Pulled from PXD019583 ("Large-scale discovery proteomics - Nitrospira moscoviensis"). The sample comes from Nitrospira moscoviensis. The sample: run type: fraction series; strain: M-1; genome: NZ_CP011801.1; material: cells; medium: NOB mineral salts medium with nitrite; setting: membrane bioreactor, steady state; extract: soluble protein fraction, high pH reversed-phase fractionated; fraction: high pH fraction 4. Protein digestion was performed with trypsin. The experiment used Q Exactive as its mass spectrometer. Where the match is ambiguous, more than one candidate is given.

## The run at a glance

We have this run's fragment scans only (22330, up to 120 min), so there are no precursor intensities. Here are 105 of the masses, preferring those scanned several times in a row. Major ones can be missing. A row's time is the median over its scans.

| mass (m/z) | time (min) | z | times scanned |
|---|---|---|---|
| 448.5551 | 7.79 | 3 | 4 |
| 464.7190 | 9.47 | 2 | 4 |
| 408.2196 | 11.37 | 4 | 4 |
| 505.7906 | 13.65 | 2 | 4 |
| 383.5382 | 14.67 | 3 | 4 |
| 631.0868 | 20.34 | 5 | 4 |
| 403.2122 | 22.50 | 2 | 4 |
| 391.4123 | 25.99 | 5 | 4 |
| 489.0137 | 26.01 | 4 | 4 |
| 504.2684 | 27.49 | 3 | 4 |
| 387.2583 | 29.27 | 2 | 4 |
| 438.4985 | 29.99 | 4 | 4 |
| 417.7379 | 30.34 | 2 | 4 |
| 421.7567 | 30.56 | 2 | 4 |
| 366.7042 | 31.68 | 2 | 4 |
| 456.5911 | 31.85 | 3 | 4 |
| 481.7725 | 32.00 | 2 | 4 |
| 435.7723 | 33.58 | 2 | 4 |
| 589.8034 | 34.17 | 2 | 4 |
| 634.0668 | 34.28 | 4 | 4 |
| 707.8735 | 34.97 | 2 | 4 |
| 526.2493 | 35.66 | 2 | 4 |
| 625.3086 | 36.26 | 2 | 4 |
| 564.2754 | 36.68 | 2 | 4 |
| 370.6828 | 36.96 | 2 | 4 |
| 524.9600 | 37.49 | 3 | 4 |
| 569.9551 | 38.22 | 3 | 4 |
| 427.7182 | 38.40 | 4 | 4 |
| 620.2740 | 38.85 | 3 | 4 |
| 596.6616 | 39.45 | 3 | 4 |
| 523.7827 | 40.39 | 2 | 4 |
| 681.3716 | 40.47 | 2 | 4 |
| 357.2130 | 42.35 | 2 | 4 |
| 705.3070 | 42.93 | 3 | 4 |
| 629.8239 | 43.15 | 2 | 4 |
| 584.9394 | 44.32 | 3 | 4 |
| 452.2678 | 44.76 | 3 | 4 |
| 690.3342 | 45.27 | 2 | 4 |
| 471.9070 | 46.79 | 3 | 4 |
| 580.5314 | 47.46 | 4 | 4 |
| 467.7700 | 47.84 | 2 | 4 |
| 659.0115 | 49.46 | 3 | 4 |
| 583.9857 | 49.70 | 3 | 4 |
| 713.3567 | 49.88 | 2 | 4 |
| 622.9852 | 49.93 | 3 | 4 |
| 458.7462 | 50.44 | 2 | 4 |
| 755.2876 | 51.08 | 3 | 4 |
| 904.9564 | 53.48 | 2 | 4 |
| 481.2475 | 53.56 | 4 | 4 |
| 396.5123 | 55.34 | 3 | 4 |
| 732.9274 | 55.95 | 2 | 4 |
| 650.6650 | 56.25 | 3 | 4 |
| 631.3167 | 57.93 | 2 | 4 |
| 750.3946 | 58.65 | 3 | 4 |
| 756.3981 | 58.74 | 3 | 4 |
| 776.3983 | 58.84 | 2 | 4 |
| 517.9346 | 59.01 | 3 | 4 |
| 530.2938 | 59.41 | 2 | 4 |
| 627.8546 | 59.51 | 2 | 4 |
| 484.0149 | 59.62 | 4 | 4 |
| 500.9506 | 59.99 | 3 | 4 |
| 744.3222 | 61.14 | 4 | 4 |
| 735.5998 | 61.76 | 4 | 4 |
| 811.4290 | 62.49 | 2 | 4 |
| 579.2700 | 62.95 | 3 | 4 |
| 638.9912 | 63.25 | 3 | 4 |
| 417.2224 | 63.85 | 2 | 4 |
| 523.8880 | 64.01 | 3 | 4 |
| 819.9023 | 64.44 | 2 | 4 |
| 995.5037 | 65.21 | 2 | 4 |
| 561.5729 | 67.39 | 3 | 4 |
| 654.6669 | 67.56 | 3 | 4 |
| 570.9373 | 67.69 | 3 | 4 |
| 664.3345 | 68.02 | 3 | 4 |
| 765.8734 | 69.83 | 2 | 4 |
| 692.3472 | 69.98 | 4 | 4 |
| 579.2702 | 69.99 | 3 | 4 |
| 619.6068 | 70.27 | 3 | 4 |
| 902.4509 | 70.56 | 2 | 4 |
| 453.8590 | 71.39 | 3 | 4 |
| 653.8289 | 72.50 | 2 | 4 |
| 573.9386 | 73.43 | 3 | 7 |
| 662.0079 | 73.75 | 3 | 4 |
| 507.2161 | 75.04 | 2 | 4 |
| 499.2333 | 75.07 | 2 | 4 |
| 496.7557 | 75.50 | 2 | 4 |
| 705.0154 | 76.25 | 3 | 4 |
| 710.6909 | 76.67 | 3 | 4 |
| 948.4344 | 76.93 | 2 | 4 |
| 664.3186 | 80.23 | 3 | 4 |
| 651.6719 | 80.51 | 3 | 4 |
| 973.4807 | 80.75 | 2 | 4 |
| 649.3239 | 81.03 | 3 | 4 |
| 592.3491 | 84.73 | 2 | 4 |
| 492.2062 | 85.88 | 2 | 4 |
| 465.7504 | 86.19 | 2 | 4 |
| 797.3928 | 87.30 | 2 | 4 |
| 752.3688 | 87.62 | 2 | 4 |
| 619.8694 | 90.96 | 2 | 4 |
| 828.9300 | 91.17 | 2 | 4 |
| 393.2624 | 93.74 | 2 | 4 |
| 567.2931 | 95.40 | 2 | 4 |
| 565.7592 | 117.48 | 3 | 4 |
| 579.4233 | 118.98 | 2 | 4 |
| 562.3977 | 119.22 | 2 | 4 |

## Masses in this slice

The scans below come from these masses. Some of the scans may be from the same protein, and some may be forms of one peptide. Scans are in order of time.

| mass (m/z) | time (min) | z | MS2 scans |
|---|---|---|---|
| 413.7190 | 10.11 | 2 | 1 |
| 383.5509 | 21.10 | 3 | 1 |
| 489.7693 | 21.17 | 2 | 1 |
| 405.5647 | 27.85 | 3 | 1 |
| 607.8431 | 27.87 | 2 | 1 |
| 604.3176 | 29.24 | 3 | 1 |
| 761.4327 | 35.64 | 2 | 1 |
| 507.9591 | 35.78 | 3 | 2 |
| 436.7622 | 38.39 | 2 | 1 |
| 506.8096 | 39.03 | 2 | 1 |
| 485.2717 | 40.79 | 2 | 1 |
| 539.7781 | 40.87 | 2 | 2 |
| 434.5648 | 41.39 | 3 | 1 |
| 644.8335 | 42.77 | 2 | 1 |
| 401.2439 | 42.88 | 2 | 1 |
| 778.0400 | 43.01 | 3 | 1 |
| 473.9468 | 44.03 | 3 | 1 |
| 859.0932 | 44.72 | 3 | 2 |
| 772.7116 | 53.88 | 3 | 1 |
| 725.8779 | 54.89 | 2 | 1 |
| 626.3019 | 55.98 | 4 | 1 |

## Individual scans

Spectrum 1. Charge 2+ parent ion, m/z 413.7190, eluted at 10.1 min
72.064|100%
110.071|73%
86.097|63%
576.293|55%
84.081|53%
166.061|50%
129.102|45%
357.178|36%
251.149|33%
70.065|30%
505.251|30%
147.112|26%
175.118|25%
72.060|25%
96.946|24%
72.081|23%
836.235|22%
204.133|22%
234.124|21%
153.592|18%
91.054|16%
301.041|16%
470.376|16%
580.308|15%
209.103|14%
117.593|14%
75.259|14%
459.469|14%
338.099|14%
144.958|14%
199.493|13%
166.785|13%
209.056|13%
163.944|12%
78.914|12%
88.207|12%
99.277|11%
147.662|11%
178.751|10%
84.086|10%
Possible identities: no reliable match

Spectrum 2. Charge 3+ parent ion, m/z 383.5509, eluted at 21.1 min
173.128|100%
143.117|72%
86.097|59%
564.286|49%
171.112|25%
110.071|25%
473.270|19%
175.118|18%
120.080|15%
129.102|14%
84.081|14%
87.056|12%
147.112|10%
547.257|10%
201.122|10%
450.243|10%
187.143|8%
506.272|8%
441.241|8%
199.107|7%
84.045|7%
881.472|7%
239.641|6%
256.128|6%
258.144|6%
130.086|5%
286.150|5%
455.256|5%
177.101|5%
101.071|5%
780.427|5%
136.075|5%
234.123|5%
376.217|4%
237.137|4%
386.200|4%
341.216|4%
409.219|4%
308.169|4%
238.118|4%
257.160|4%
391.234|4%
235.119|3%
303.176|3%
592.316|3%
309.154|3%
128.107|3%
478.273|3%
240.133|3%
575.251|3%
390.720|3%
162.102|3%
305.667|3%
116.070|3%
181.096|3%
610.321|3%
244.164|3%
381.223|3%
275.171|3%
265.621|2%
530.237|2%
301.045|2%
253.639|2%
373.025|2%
Possible identities: {"GIPTGLHPTQK": "99%"}
Peak labels: immonium Q-NH3 (84.045) | immonium K-NH3 (84.081) | immonium L/I (86.097) | immonium Q (101.071) | immonium H (110.071) | y1-H2O (129.102) | y1-NH3 (130.086) | a2 (143.117) | y1 (147.112) | b2 (171.112) | int. PT-H2O (181.096) | int. PT (199.107) | int. HP (235.119) | y4(2+) (237.137) | int. PTG-H2O (238.118) | int. PTG (256.128) | y2-H2O (257.160) | y2-NH3 (258.144) | y2 (275.171) | y5(2+) (305.667) | int. GLH (308.169) | y3 (376.217) | y7(2+) (390.720) | int. TGLH (409.219) | y8(2+) (441.241) | y4-H2O (455.256) | y4 (473.270) | int. PTGLH (506.272) | y5-H2O (592.316) | y5 (610.321) | y7 (780.427) | y8 (881.472)

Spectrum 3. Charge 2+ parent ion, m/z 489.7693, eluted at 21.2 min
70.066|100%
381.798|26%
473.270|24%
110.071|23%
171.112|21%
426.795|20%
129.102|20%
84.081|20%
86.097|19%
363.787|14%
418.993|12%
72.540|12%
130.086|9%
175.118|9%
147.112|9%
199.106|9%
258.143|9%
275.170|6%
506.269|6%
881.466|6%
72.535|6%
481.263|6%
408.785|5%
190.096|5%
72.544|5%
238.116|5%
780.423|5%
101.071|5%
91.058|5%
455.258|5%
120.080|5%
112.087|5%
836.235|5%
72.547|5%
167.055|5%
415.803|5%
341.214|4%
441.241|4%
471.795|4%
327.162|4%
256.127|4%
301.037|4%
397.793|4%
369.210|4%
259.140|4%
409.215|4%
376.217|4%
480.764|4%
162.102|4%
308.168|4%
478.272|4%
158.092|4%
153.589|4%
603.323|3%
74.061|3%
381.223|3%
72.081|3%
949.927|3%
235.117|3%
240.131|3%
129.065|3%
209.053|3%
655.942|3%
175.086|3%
Compared with scan 2, this peptide measures about 170.11 Da lighter. Recurring here: that scan's y1, y2, y3, y4, y7, y8 and y8(2+).
Possible identities: {"PTGLHPTQK": "99%"}
Peak labels: immonium P (70.066) | immonium T (74.061) | immonium K-NH3 (84.081) | immonium L/I (86.097) | immonium Q (101.071) | immonium H (110.071) | y1-H2O (129.102) | y1-NH3 (130.086) | y1 (147.112) | a2 (171.112) | b2 (199.106) | int. HP (235.117) | b3-H2O (238.116) | b3 (256.127) | y2-NH3 (258.143) | y2 (275.170) | int. GLH (308.168) | int. PTQ (327.162) | a4 (341.214) | b4 (369.210) | y3 (376.217) | int. TGLH (409.215) | y8(2+) (441.241) | y4-H2O (455.258) | y4 (473.270) | a5 (478.272) | precursor-H2O(2+) (480.764) | precursor-NH3(2+) (481.263) | b5 (506.269) | b6 (603.323) | y7 (780.423) | y8 (881.466)

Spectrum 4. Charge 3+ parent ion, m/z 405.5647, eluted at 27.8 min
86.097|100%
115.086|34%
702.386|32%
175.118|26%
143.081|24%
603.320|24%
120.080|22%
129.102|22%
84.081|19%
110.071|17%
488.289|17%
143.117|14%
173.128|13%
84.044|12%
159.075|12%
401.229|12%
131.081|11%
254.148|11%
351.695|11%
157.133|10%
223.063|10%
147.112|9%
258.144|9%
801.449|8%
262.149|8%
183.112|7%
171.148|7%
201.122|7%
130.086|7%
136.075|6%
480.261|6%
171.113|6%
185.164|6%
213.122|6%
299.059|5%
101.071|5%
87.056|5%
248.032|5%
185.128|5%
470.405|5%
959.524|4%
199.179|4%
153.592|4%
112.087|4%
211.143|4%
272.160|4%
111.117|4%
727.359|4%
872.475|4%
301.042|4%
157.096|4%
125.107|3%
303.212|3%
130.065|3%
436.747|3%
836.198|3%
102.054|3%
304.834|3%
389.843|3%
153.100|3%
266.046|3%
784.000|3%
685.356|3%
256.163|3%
Possible identities: {"AALSAVVDNAKR": "99%"}
Peak labels: immonium K-NH3 (84.081) | immonium L/I (86.097) | immonium N (87.056) | immonium R-NH3 (112.087) | a2 (115.086) | int. SA-CO (131.081) | b2 (143.081) | int. AV-CO (143.117) | int. AL-CO (157.133) | int. SA (159.075) | int. AV (171.113) | int. LS-CO (173.128) | y1 (175.118) | int. LS-H2O (183.112) | int. AL (185.128) | int. LS (201.122) | int. ALS-H2O (254.148) | b3 (256.163) | int. SAV (258.144) | int. ALS (272.160) | y2 (303.212) | y6(2+) (351.695) | y7(2+) (401.229) | y8(2+) (436.747) | y9(2+) (480.261) | y4 (488.289) | y5 (603.320) | y6-NH3 (685.356) | y6 (702.386) | y7 (801.449) | y8 (872.475) | y9 (959.524)

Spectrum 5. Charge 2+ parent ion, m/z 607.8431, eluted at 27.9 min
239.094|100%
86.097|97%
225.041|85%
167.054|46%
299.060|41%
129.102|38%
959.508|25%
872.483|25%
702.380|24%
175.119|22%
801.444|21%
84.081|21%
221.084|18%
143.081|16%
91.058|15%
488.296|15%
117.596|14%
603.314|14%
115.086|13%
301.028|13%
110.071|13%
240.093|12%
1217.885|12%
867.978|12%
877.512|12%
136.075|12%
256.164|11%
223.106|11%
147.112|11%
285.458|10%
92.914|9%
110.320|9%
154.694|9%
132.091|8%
The same neutral mass as scan 4, in a different charge state and at about the same time. The peaks in common include that scan's b3, y1, y4, y5, y6, y7, y8 and y9.
Possible identities: {"AALSAVVDNAKR": "99%"}
Peak labels: immonium K-NH3 (84.081) | immonium L/I (86.097) | a2 (115.086) | b2 (143.081) | y1 (175.119) | b3 (256.164) | y4 (488.296) | y5 (603.314) | y6 (702.380) | y7 (801.444) | y8 (872.483) | y9 (959.508)

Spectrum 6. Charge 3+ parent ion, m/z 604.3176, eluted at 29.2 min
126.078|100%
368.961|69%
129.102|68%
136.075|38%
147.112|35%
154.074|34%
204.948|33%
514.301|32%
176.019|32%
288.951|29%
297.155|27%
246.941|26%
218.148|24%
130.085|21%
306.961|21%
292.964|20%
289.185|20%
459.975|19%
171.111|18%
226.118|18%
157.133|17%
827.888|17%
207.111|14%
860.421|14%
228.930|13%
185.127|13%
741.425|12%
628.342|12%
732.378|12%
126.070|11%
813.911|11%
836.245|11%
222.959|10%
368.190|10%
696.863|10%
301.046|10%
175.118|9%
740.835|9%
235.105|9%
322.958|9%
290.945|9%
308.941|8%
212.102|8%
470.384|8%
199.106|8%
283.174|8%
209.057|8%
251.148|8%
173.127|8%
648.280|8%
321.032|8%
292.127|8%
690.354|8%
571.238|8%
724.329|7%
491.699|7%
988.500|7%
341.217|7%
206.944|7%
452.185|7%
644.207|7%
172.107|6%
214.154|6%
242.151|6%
Possible identities: {"LAYAYQLKGDRDQAAK": "99%"}
Peak labels: y1-H2O (129.102) | y1-NH3 (130.085) | immonium Y (136.075) | y1 (147.112) | a2 (157.133) | b2 (185.127) | y2 (218.148) | y3 (289.185) | y12(2+) (696.863) | y13(2+) (732.378) | y14(2+) (813.911) | y8 (860.421)

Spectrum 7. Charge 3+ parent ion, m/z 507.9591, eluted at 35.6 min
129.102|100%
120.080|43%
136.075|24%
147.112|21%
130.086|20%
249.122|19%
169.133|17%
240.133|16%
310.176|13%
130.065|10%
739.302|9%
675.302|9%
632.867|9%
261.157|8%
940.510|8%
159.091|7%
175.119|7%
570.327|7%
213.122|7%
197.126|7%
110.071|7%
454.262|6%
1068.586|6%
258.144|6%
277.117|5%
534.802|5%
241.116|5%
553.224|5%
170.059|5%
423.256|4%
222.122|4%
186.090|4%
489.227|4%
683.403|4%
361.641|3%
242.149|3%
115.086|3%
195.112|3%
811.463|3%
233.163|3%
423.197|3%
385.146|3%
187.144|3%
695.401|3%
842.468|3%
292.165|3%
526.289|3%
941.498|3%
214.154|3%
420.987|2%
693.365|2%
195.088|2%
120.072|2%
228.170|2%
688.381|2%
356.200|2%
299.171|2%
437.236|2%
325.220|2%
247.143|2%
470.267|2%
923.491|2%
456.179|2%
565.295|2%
Possible identities: {"KEPVKEQIFLYK": "99%"}
Peak labels: immonium F (120.080) | y1-H2O (129.102) | y1-NH3 (130.086) | immonium Y (136.075) | y1 (147.112) | int. PV-CO (169.133) | int. PV (197.126) | int. QI-CO (214.154) | int. VK (228.170) | int. IF-CO (233.163) | b2-H2O (240.133) | b2-NH3 (241.116) | int. QI (242.149) | b2 (258.144) | int. IF (261.157) | y2-H2O (292.165) | y2 (310.176) | int. PVK (325.220) | b6(2+) (356.200) | y3 (423.256) | b4-NH3 (437.236) | b4 (454.262) | y8-NH3(2+) (526.289) | y8(2+) (534.802) | y4 (570.327) | y10(2+) (632.867) | y5 (683.403) | b11(2+) (688.381) | int. PVKEQI (695.401) | y6 (811.463) | y7-NH3 (923.491) | y7 (940.510) | y8 (1068.586)

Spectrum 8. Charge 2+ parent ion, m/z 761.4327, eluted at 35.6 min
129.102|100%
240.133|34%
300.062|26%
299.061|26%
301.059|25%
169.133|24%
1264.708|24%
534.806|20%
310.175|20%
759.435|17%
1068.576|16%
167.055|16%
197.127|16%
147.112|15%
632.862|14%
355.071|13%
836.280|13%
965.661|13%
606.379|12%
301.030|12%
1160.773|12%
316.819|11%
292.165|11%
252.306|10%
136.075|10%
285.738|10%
Same neutral mass as scan 7, at another charge and at about the same time. Recurring here: scan 7's y1, y2, y8(2+) and y10(2+).
Possible identities: {"KEPVKEQIFLYK": "90%"}
Peak labels: y1-H2O (129.102) | immonium Y (136.075) | y1 (147.112) | b2-H2O (240.133) | y2-H2O (292.165) | y2 (310.175) | y8(2+) (534.806) | y10(2+) (632.862) | y10 (1264.708)

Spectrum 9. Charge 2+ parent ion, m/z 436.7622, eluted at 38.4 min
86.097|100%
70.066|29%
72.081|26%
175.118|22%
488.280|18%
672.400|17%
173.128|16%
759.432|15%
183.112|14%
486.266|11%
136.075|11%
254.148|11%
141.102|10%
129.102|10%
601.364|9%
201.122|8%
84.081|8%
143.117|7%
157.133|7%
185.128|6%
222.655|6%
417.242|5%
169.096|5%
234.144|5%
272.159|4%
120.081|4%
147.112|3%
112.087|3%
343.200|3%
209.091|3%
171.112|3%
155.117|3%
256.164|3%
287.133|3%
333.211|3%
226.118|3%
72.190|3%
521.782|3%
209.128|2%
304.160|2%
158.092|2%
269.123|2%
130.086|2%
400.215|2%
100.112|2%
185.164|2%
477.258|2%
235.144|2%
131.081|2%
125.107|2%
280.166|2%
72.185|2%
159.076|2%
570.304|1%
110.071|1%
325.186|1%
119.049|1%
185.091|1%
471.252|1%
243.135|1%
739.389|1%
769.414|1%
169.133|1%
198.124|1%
Possible identities: {"LSALALER": "99%"}
Peak labels: immonium L/I (86.097) | immonium R-NH3 (112.087) | int. SA-CO (131.081) | int. AL-CO (157.133) | y1-NH3 (158.092) | int. SA (159.076) | a2 (173.128) | y1 (175.118) | b2-H2O (183.112) | int. AL (185.128) | b2 (201.122) | b3-H2O (254.148) | int. ALA (256.164) | b3 (272.159) | y2-NH3 (287.133) | y2 (304.160) | y3-NH3 (400.215) | y3 (417.242) | y4-NH3 (471.252) | y4 (488.280) | y5 (601.364) | y6 (672.400) | y7 (759.432)

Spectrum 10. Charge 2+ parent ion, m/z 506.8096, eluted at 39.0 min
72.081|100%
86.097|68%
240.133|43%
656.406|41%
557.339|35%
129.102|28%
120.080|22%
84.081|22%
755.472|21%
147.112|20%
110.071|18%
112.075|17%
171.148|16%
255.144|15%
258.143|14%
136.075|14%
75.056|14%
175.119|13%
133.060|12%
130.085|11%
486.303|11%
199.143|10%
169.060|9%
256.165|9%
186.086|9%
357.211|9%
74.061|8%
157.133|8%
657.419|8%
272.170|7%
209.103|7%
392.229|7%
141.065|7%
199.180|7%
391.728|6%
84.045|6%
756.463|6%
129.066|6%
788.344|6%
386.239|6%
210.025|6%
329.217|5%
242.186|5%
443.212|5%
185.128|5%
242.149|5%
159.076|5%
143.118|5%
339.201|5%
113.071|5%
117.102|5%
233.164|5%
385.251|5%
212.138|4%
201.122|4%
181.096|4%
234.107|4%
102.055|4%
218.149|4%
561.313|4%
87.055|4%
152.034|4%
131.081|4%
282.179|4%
Possible identities: {"GTVVVATLPR": "99%"}
Peak labels: immonium V (72.081) | immonium T (74.061) | immonium L/I (86.097) | a2 (131.081) | b2-H2O (141.065) | b2 (159.076) | int. VV-CO (171.148) | y1 (175.119) | int. VV (199.143) | int. TV (201.122) | b3-H2O (240.133) | y2-NH3 (255.144) | b3 (258.143) | y2 (272.170) | a4 (329.217) | b4-H2O (339.201) | b4 (357.211) | y3 (385.251) | y4 (486.303) | y5 (557.339) | y6 (656.406) | y7 (755.472)

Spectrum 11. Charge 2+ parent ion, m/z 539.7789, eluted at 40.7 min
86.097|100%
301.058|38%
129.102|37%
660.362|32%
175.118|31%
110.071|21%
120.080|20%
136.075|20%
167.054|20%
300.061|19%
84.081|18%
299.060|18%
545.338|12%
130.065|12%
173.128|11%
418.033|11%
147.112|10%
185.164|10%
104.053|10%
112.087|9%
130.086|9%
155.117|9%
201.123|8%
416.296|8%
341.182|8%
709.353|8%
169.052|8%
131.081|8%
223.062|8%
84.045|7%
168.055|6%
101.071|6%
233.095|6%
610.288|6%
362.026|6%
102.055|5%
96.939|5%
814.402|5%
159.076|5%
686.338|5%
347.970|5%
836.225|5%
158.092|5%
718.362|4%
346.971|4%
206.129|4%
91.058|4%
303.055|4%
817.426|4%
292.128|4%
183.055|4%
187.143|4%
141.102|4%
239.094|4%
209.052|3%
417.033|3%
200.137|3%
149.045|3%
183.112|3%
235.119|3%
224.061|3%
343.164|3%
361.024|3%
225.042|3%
Possible identities: unassigned

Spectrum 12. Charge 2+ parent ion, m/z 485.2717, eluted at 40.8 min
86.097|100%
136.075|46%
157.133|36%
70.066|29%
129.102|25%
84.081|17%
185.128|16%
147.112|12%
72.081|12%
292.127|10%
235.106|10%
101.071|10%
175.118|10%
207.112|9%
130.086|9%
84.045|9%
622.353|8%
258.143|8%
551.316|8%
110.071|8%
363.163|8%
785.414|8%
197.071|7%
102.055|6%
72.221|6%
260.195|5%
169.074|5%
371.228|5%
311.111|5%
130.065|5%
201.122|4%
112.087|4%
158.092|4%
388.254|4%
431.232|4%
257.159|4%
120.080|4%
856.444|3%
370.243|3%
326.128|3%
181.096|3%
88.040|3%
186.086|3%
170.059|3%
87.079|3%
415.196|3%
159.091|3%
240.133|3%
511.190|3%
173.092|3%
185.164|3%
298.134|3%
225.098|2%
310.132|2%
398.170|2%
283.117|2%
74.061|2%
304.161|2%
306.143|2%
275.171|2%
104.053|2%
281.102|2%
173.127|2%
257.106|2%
Possible identities: {"LAYAYQLK": "99%"}
Peak labels: immonium Q-NH3 (84.045) | immonium K-NH3 (84.081) | immonium L/I (86.097) | immonium Q (101.071) | y1-H2O (129.102) | y1-NH3 (130.086) | immonium Y (136.075) | y1 (147.112) | a2 (157.133) | b2 (185.128) | int. AY-CO (207.112) | int. AY (235.106) | y2 (260.195) | int. YQ (292.127) | int. AYA (306.143) | int. AYQ (363.163) | y3-H2O (370.243) | y3-NH3 (371.228) | y3 (388.254) | int. YAY (398.170) | y4 (551.316) | y5 (622.353) | y6 (785.414) | y7 (856.444)

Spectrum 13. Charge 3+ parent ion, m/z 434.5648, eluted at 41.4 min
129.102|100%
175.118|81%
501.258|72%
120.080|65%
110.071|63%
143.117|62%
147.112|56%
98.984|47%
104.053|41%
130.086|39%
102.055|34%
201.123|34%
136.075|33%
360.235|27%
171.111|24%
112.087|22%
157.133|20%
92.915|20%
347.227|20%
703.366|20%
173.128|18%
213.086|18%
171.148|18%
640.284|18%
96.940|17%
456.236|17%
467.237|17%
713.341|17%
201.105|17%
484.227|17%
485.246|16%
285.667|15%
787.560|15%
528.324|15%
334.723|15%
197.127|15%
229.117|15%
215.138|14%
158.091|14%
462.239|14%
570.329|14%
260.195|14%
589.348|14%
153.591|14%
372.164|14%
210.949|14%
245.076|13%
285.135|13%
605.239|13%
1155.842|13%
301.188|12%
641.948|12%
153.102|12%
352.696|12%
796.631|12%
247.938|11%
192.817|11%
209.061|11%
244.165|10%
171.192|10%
Possible identities: {"MRVNPDELSLK": "99%"}
Peak labels: immonium E (102.055) | immonium M (104.053) | immonium R-NH3 (112.087) | y1-H2O (129.102) | y1-NH3 (130.086) | y1 (147.112) | y2 (260.195) | y3 (347.227) | y6(2+) (352.696) | b4-NH3 (484.227) | b4 (501.258) | y5 (589.348) | b6 (713.341)

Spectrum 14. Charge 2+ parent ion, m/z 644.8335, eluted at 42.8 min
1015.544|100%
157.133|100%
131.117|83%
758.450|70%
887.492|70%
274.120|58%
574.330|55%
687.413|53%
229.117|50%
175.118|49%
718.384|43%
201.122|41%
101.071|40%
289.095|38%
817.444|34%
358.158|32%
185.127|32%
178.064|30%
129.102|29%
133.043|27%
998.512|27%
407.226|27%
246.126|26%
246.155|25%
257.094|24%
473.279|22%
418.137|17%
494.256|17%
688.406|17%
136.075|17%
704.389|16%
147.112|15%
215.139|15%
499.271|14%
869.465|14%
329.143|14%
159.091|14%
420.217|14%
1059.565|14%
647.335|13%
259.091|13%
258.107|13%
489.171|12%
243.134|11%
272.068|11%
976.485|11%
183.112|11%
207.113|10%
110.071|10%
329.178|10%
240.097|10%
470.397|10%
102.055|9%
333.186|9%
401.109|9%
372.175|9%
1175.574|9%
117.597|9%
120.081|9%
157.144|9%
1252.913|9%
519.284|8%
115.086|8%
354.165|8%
Possible identities: {"IC[Carbamidomethyl]QEALTNIAR": "99%"}
Peak labels: immonium Q (101.071) | immonium E (102.055) | immonium C(cam) (133.043) | y1 (175.118) | a2 (246.126) | y2 (246.155) | b2 (274.120) | int. QEA (329.143) | int. LTN (329.178) | int. C[Carbamidomethyl]QE (418.137) | y4 (473.279) | int. C[Carbamidomethyl]QEA (489.171) | y9-H2O(2+) (499.271) | y5 (574.330) | y6 (687.413) | y7 (758.450) | y8 (887.492) | y9-NH3 (998.512) | y9 (1015.544) | y10 (1175.574)

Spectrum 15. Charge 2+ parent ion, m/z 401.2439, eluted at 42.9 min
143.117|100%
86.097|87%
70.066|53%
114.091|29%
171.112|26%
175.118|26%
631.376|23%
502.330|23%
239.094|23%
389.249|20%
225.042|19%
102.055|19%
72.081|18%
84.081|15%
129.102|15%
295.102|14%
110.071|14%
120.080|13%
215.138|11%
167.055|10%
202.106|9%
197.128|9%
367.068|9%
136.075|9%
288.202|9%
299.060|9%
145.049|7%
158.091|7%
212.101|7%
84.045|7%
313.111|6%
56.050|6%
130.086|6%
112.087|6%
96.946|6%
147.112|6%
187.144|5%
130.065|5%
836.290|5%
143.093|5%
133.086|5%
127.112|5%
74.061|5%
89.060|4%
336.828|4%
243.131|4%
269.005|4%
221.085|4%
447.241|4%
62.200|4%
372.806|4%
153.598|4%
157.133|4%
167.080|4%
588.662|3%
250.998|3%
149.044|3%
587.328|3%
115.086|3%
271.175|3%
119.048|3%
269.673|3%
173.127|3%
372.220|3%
Possible identities: {"GLEITLR": "85%", "none of these": "15%"}
Peak labels: immonium T (74.061) | immonium E-H2O (84.045) | immonium L/I (86.097) | immonium E (102.055) | immonium R-NH3 (112.087) | a2 (143.117) | y1-NH3 (158.091) | b2 (171.112) | y1 (175.118) | int. IT-CO (187.144) | int. IT-H2O (197.128) | int. IT (215.138) | int. LE (243.131) | y2-NH3 (271.175) | y2 (288.202) | y3-NH3 (372.220) | y3 (389.249) | y4 (502.330) | y5 (631.376)

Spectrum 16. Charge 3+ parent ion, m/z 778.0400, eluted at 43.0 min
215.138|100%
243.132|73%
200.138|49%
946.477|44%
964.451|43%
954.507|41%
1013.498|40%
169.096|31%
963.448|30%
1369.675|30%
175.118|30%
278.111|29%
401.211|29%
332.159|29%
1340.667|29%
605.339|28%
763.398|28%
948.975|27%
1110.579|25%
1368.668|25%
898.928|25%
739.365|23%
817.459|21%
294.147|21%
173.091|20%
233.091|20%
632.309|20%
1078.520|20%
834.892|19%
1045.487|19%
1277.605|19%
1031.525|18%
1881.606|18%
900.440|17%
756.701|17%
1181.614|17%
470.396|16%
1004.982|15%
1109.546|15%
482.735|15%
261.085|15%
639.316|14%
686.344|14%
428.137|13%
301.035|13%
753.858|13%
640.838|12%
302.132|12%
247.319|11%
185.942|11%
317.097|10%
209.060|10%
Possible identities: {"LEESQSRPEGALAHYQELM[Oxidation]K": "90%"}
Peak labels: a2 (215.138) | b2 (243.132) | y2 (294.147) | y7(2+) (482.735) | y6-CH4SO (763.398) | b15(2+) (834.892) | b16(2+) (898.928) | b17(2+) (963.448) | y7 (964.451) | y18-CH4SO(2+) (1013.498) | y18(2+) (1045.487) | a13 (1340.667) | b13 (1368.668) | b13 M+1 (1369.675)

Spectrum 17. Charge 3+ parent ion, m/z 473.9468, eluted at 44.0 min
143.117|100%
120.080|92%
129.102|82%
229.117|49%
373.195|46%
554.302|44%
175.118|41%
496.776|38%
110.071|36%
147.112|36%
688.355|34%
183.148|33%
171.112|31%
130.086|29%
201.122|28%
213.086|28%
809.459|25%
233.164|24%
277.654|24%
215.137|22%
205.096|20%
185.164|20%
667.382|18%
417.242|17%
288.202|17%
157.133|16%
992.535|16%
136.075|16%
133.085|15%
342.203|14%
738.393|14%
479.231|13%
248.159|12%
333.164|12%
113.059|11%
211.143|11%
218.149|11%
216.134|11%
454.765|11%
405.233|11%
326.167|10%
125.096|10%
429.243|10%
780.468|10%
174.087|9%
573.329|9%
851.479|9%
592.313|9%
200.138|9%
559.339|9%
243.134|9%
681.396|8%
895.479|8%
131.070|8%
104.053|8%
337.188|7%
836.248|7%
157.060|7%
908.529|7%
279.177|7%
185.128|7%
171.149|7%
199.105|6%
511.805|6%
Possible identities: {"AVVELVGAHNVIAK": "90%"}
Peak labels: immonium H (110.071) | y1-H2O (129.102) | y1-NH3 (130.086) | a2 (143.117) | y1 (147.112) | b2 (171.112) | y2-H2O (200.138) | y2-NH3 (201.122) | y2 (218.149) | int. VEL (342.203) | y8(2+) (405.233) | y9(2+) (454.765) | y6 (681.396) | y8 (809.459) | y9 (908.529)
Likely interfering peptide: NSKVPDIIHELR/3 at m/z 474.27, with y1 (175.118) | y2 (288.202) | y3 (417.242) | b4 (429.243) | y4 (554.302) | y5 (667.382) | y6 (780.468)

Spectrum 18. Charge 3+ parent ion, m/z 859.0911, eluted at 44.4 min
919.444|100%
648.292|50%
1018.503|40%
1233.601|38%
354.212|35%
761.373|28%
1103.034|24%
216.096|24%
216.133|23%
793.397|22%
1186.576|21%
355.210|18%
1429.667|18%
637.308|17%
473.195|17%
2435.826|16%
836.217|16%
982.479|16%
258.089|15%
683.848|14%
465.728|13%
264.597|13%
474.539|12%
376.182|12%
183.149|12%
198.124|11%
Possible identities: no confident match

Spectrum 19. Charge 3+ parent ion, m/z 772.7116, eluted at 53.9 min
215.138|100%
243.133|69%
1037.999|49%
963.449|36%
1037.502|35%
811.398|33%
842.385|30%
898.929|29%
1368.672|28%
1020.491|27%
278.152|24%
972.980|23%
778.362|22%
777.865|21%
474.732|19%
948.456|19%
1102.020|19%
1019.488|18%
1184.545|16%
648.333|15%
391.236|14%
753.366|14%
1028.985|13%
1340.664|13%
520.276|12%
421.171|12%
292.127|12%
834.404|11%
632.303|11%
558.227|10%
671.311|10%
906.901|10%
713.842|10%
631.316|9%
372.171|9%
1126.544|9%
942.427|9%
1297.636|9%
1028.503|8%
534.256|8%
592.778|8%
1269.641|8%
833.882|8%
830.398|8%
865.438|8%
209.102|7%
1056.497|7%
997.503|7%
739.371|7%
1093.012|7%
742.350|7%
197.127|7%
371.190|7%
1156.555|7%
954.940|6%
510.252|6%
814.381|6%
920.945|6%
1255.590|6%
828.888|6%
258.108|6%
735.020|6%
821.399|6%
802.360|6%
Compared with scan 16, the neutral mass is about 15.99 Da lighter. Shared peaks include that scan's b2, b13, b16(2+) and b17(2+). Moved by the same mass, divided by the ion's charge: scan 16's y7 to 948.456, y7(2+) to 474.732, y18(2+) to 1037.502.
Possible identities: {"LEESQSRPEGALAHYQELMK": "99%"}
Peak labels: int. AH (209.102) | a2 (215.138) | b2 (243.133) | int. QE (258.108) | y2 (278.152) | int. YQ (292.127) | int. QEL (371.190) | b3 (372.171) | y3 (391.236) | int. YQE (421.171) | y7(2+) (474.732) | y8(2+) (510.252) | y4 (520.276) | int. YQEL (534.256) | int. HYQE (558.227) | b11(2+) (592.778) | y5-NH3 (631.316) | y5 (648.333) | y19(3+) (735.020) | b14(2+) (753.366) | y6 (811.398) | b7 (830.398) | y15(2+) (865.438) | b16(2+) (898.929) | y16-NH3(2+) (920.945) | y7 (948.456) | b17-NH3(2+) (954.940) | b17(2+) (963.449) | y17(2+) (972.980) | y8 (1019.488) | y18-H2O(2+) (1028.503) | y18-NH3(2+) (1028.985) | y18(2+) (1037.502) | y18(2+) M+1 (1037.999) | b9 (1056.497) | y19-H2O(2+) (1093.012) | y19(2+) (1102.020) | a11 (1156.555) | b11 (1184.545) | a12 (1269.641) | b12 (1297.636) | b13 (1368.672)

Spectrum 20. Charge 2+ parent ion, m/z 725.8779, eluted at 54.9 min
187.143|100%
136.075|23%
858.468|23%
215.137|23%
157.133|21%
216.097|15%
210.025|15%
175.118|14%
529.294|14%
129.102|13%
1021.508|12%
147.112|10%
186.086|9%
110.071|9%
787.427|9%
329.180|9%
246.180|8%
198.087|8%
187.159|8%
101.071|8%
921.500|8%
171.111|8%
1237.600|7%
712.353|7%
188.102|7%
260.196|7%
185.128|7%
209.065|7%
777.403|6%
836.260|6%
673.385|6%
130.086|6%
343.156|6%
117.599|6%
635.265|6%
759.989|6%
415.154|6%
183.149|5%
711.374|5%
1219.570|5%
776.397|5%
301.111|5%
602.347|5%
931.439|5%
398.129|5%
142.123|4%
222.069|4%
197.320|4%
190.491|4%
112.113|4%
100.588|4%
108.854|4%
Possible identities: {"TINTYANANDLLK": "99%"}
Peak labels: y1-H2O (129.102) | y1-NH3 (130.086) | immonium Y (136.075) | y1 (147.112) | int. AN (186.086) | a2 (187.143) | int. NT-CO (188.102) | int. NT-H2O (198.087) | b2 (215.137) | int. NT (216.097) | y2 (260.196) | int. AND (301.111) | b3 (329.180) | int. NAND (415.154) | y5 (602.347) | y6 (673.385) | y7 (787.427) | y8 (858.468)

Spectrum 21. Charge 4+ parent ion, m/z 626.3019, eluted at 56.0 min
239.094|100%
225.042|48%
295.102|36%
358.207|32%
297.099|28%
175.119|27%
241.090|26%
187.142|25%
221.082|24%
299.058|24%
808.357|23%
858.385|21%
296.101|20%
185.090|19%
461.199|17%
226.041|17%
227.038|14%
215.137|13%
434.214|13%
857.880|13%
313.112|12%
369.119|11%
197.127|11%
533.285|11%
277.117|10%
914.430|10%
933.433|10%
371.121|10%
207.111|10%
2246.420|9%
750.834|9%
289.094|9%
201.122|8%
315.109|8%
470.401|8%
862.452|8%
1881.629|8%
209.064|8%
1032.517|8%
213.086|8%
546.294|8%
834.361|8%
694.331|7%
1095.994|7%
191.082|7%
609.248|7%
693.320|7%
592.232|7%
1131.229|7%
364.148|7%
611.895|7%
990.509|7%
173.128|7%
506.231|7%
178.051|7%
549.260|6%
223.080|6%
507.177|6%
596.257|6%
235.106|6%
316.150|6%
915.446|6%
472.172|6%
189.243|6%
Possible identities: {"LTPSFEIVDDEEHQSNKVVC[Carbamidomethyl]R": "99%"}
Peak labels: y1 (175.119) | a2 (187.142) | b2-H2O (197.127) | b2 (215.137) | int. SFE (364.148) | y3 (434.214) | int. PSFE (461.199) | y4 (533.285) | b5 (546.294) | y11(2+) (693.320) | y12(2+) (750.834) | y13(2+) (808.357) | y14(2+) (857.880) | y14(2+) M+1 (858.385) | y7 (862.452) | y15(2+) (914.430) | y8 (990.509) | y18(2+) (1095.994)

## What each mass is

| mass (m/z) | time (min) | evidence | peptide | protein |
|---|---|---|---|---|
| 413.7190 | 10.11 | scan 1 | unlabelled | - |
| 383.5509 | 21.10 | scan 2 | GIPTGLHPTQK | gyrB |
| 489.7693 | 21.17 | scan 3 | PTGLHPTQK | gyrB |
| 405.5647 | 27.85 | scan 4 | AALSAVVDNAKR | gyrB |
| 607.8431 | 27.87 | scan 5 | AALSAVVDNAKR | gyrB |
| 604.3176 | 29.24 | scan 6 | LAYAYQLKGDRDQAAK | Uncharacterized protein (A0A0K2GGT6) |
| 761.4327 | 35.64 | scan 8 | KEPVKEQIFLYK | gyrB |
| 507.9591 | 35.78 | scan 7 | KEPVKEQIFLYK | gyrB |
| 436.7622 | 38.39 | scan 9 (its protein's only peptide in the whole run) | LSALALER | Cytochrome c domain-containing protein (A0A0K2GH44) (rests on one peptide) |
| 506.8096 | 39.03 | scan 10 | GTVVVATLPR | Nitrogen regulation protein B (A0A0K2GHC1) |
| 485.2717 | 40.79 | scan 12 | LAYAYQLK | Uncharacterized protein (A0A0K2GGT6) |
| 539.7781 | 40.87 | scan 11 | unlabelled | - |
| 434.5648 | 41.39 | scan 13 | MRVNPDELSLK | rpsE |
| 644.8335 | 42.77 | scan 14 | IC[Carbamidomethyl]QEALTNIAR | Nitrogen regulation protein B (A0A0K2GHC1) |
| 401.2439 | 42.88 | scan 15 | GLEITLR | gyrB |
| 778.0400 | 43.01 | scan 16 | LEESQSRPEGALAHYQELM[Oxidation]K | Uncharacterized protein (A0A0K2GGT6) |
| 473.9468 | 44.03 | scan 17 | AVVELVGAHNVIAK | rpsE |
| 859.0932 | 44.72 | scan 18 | unlabelled | - |
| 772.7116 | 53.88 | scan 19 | LEESQSRPEGALAHYQELMK | Uncharacterized protein (A0A0K2GGT6) |
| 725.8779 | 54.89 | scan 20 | TINTYANANDLLK | gyrB |
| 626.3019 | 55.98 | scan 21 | LTPSFEIVDDEEHQSNKVVC[Carbamidomethyl]R | gyrB |

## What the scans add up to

- Scans 2, 3, 4, 5, 7, 8, 15, 20 and 21: 7 peptides of DNA gyrase subunit B (gyrB, A0A0K2G792). These scans cover residues 86-96, 208-214, 218-229, 301-313, 643-654 and 663-683 of its 822 residues.
- Scans 6, 12, 16 and 19: 3 peptides of Uncharacterized protein (NITMOv2_3779, A0A0K2GGT6). These scans cover residues 156-171 and 195-214 of its 256 residues.
- Scans 10 and 14: 2 peptides of Nitrogen regulation protein B (NITMOv2_3971, A0A0K2GHC1). These scans cover residues 558-568 and 633-642 of its 652 residues.
- Scans 13 and 17: 2 peptides of Small ribosomal subunit protein uS5 (rpsE, A0A0K2G9K2). These scans cover residues 1-11 and 112-125 of its 169 residues.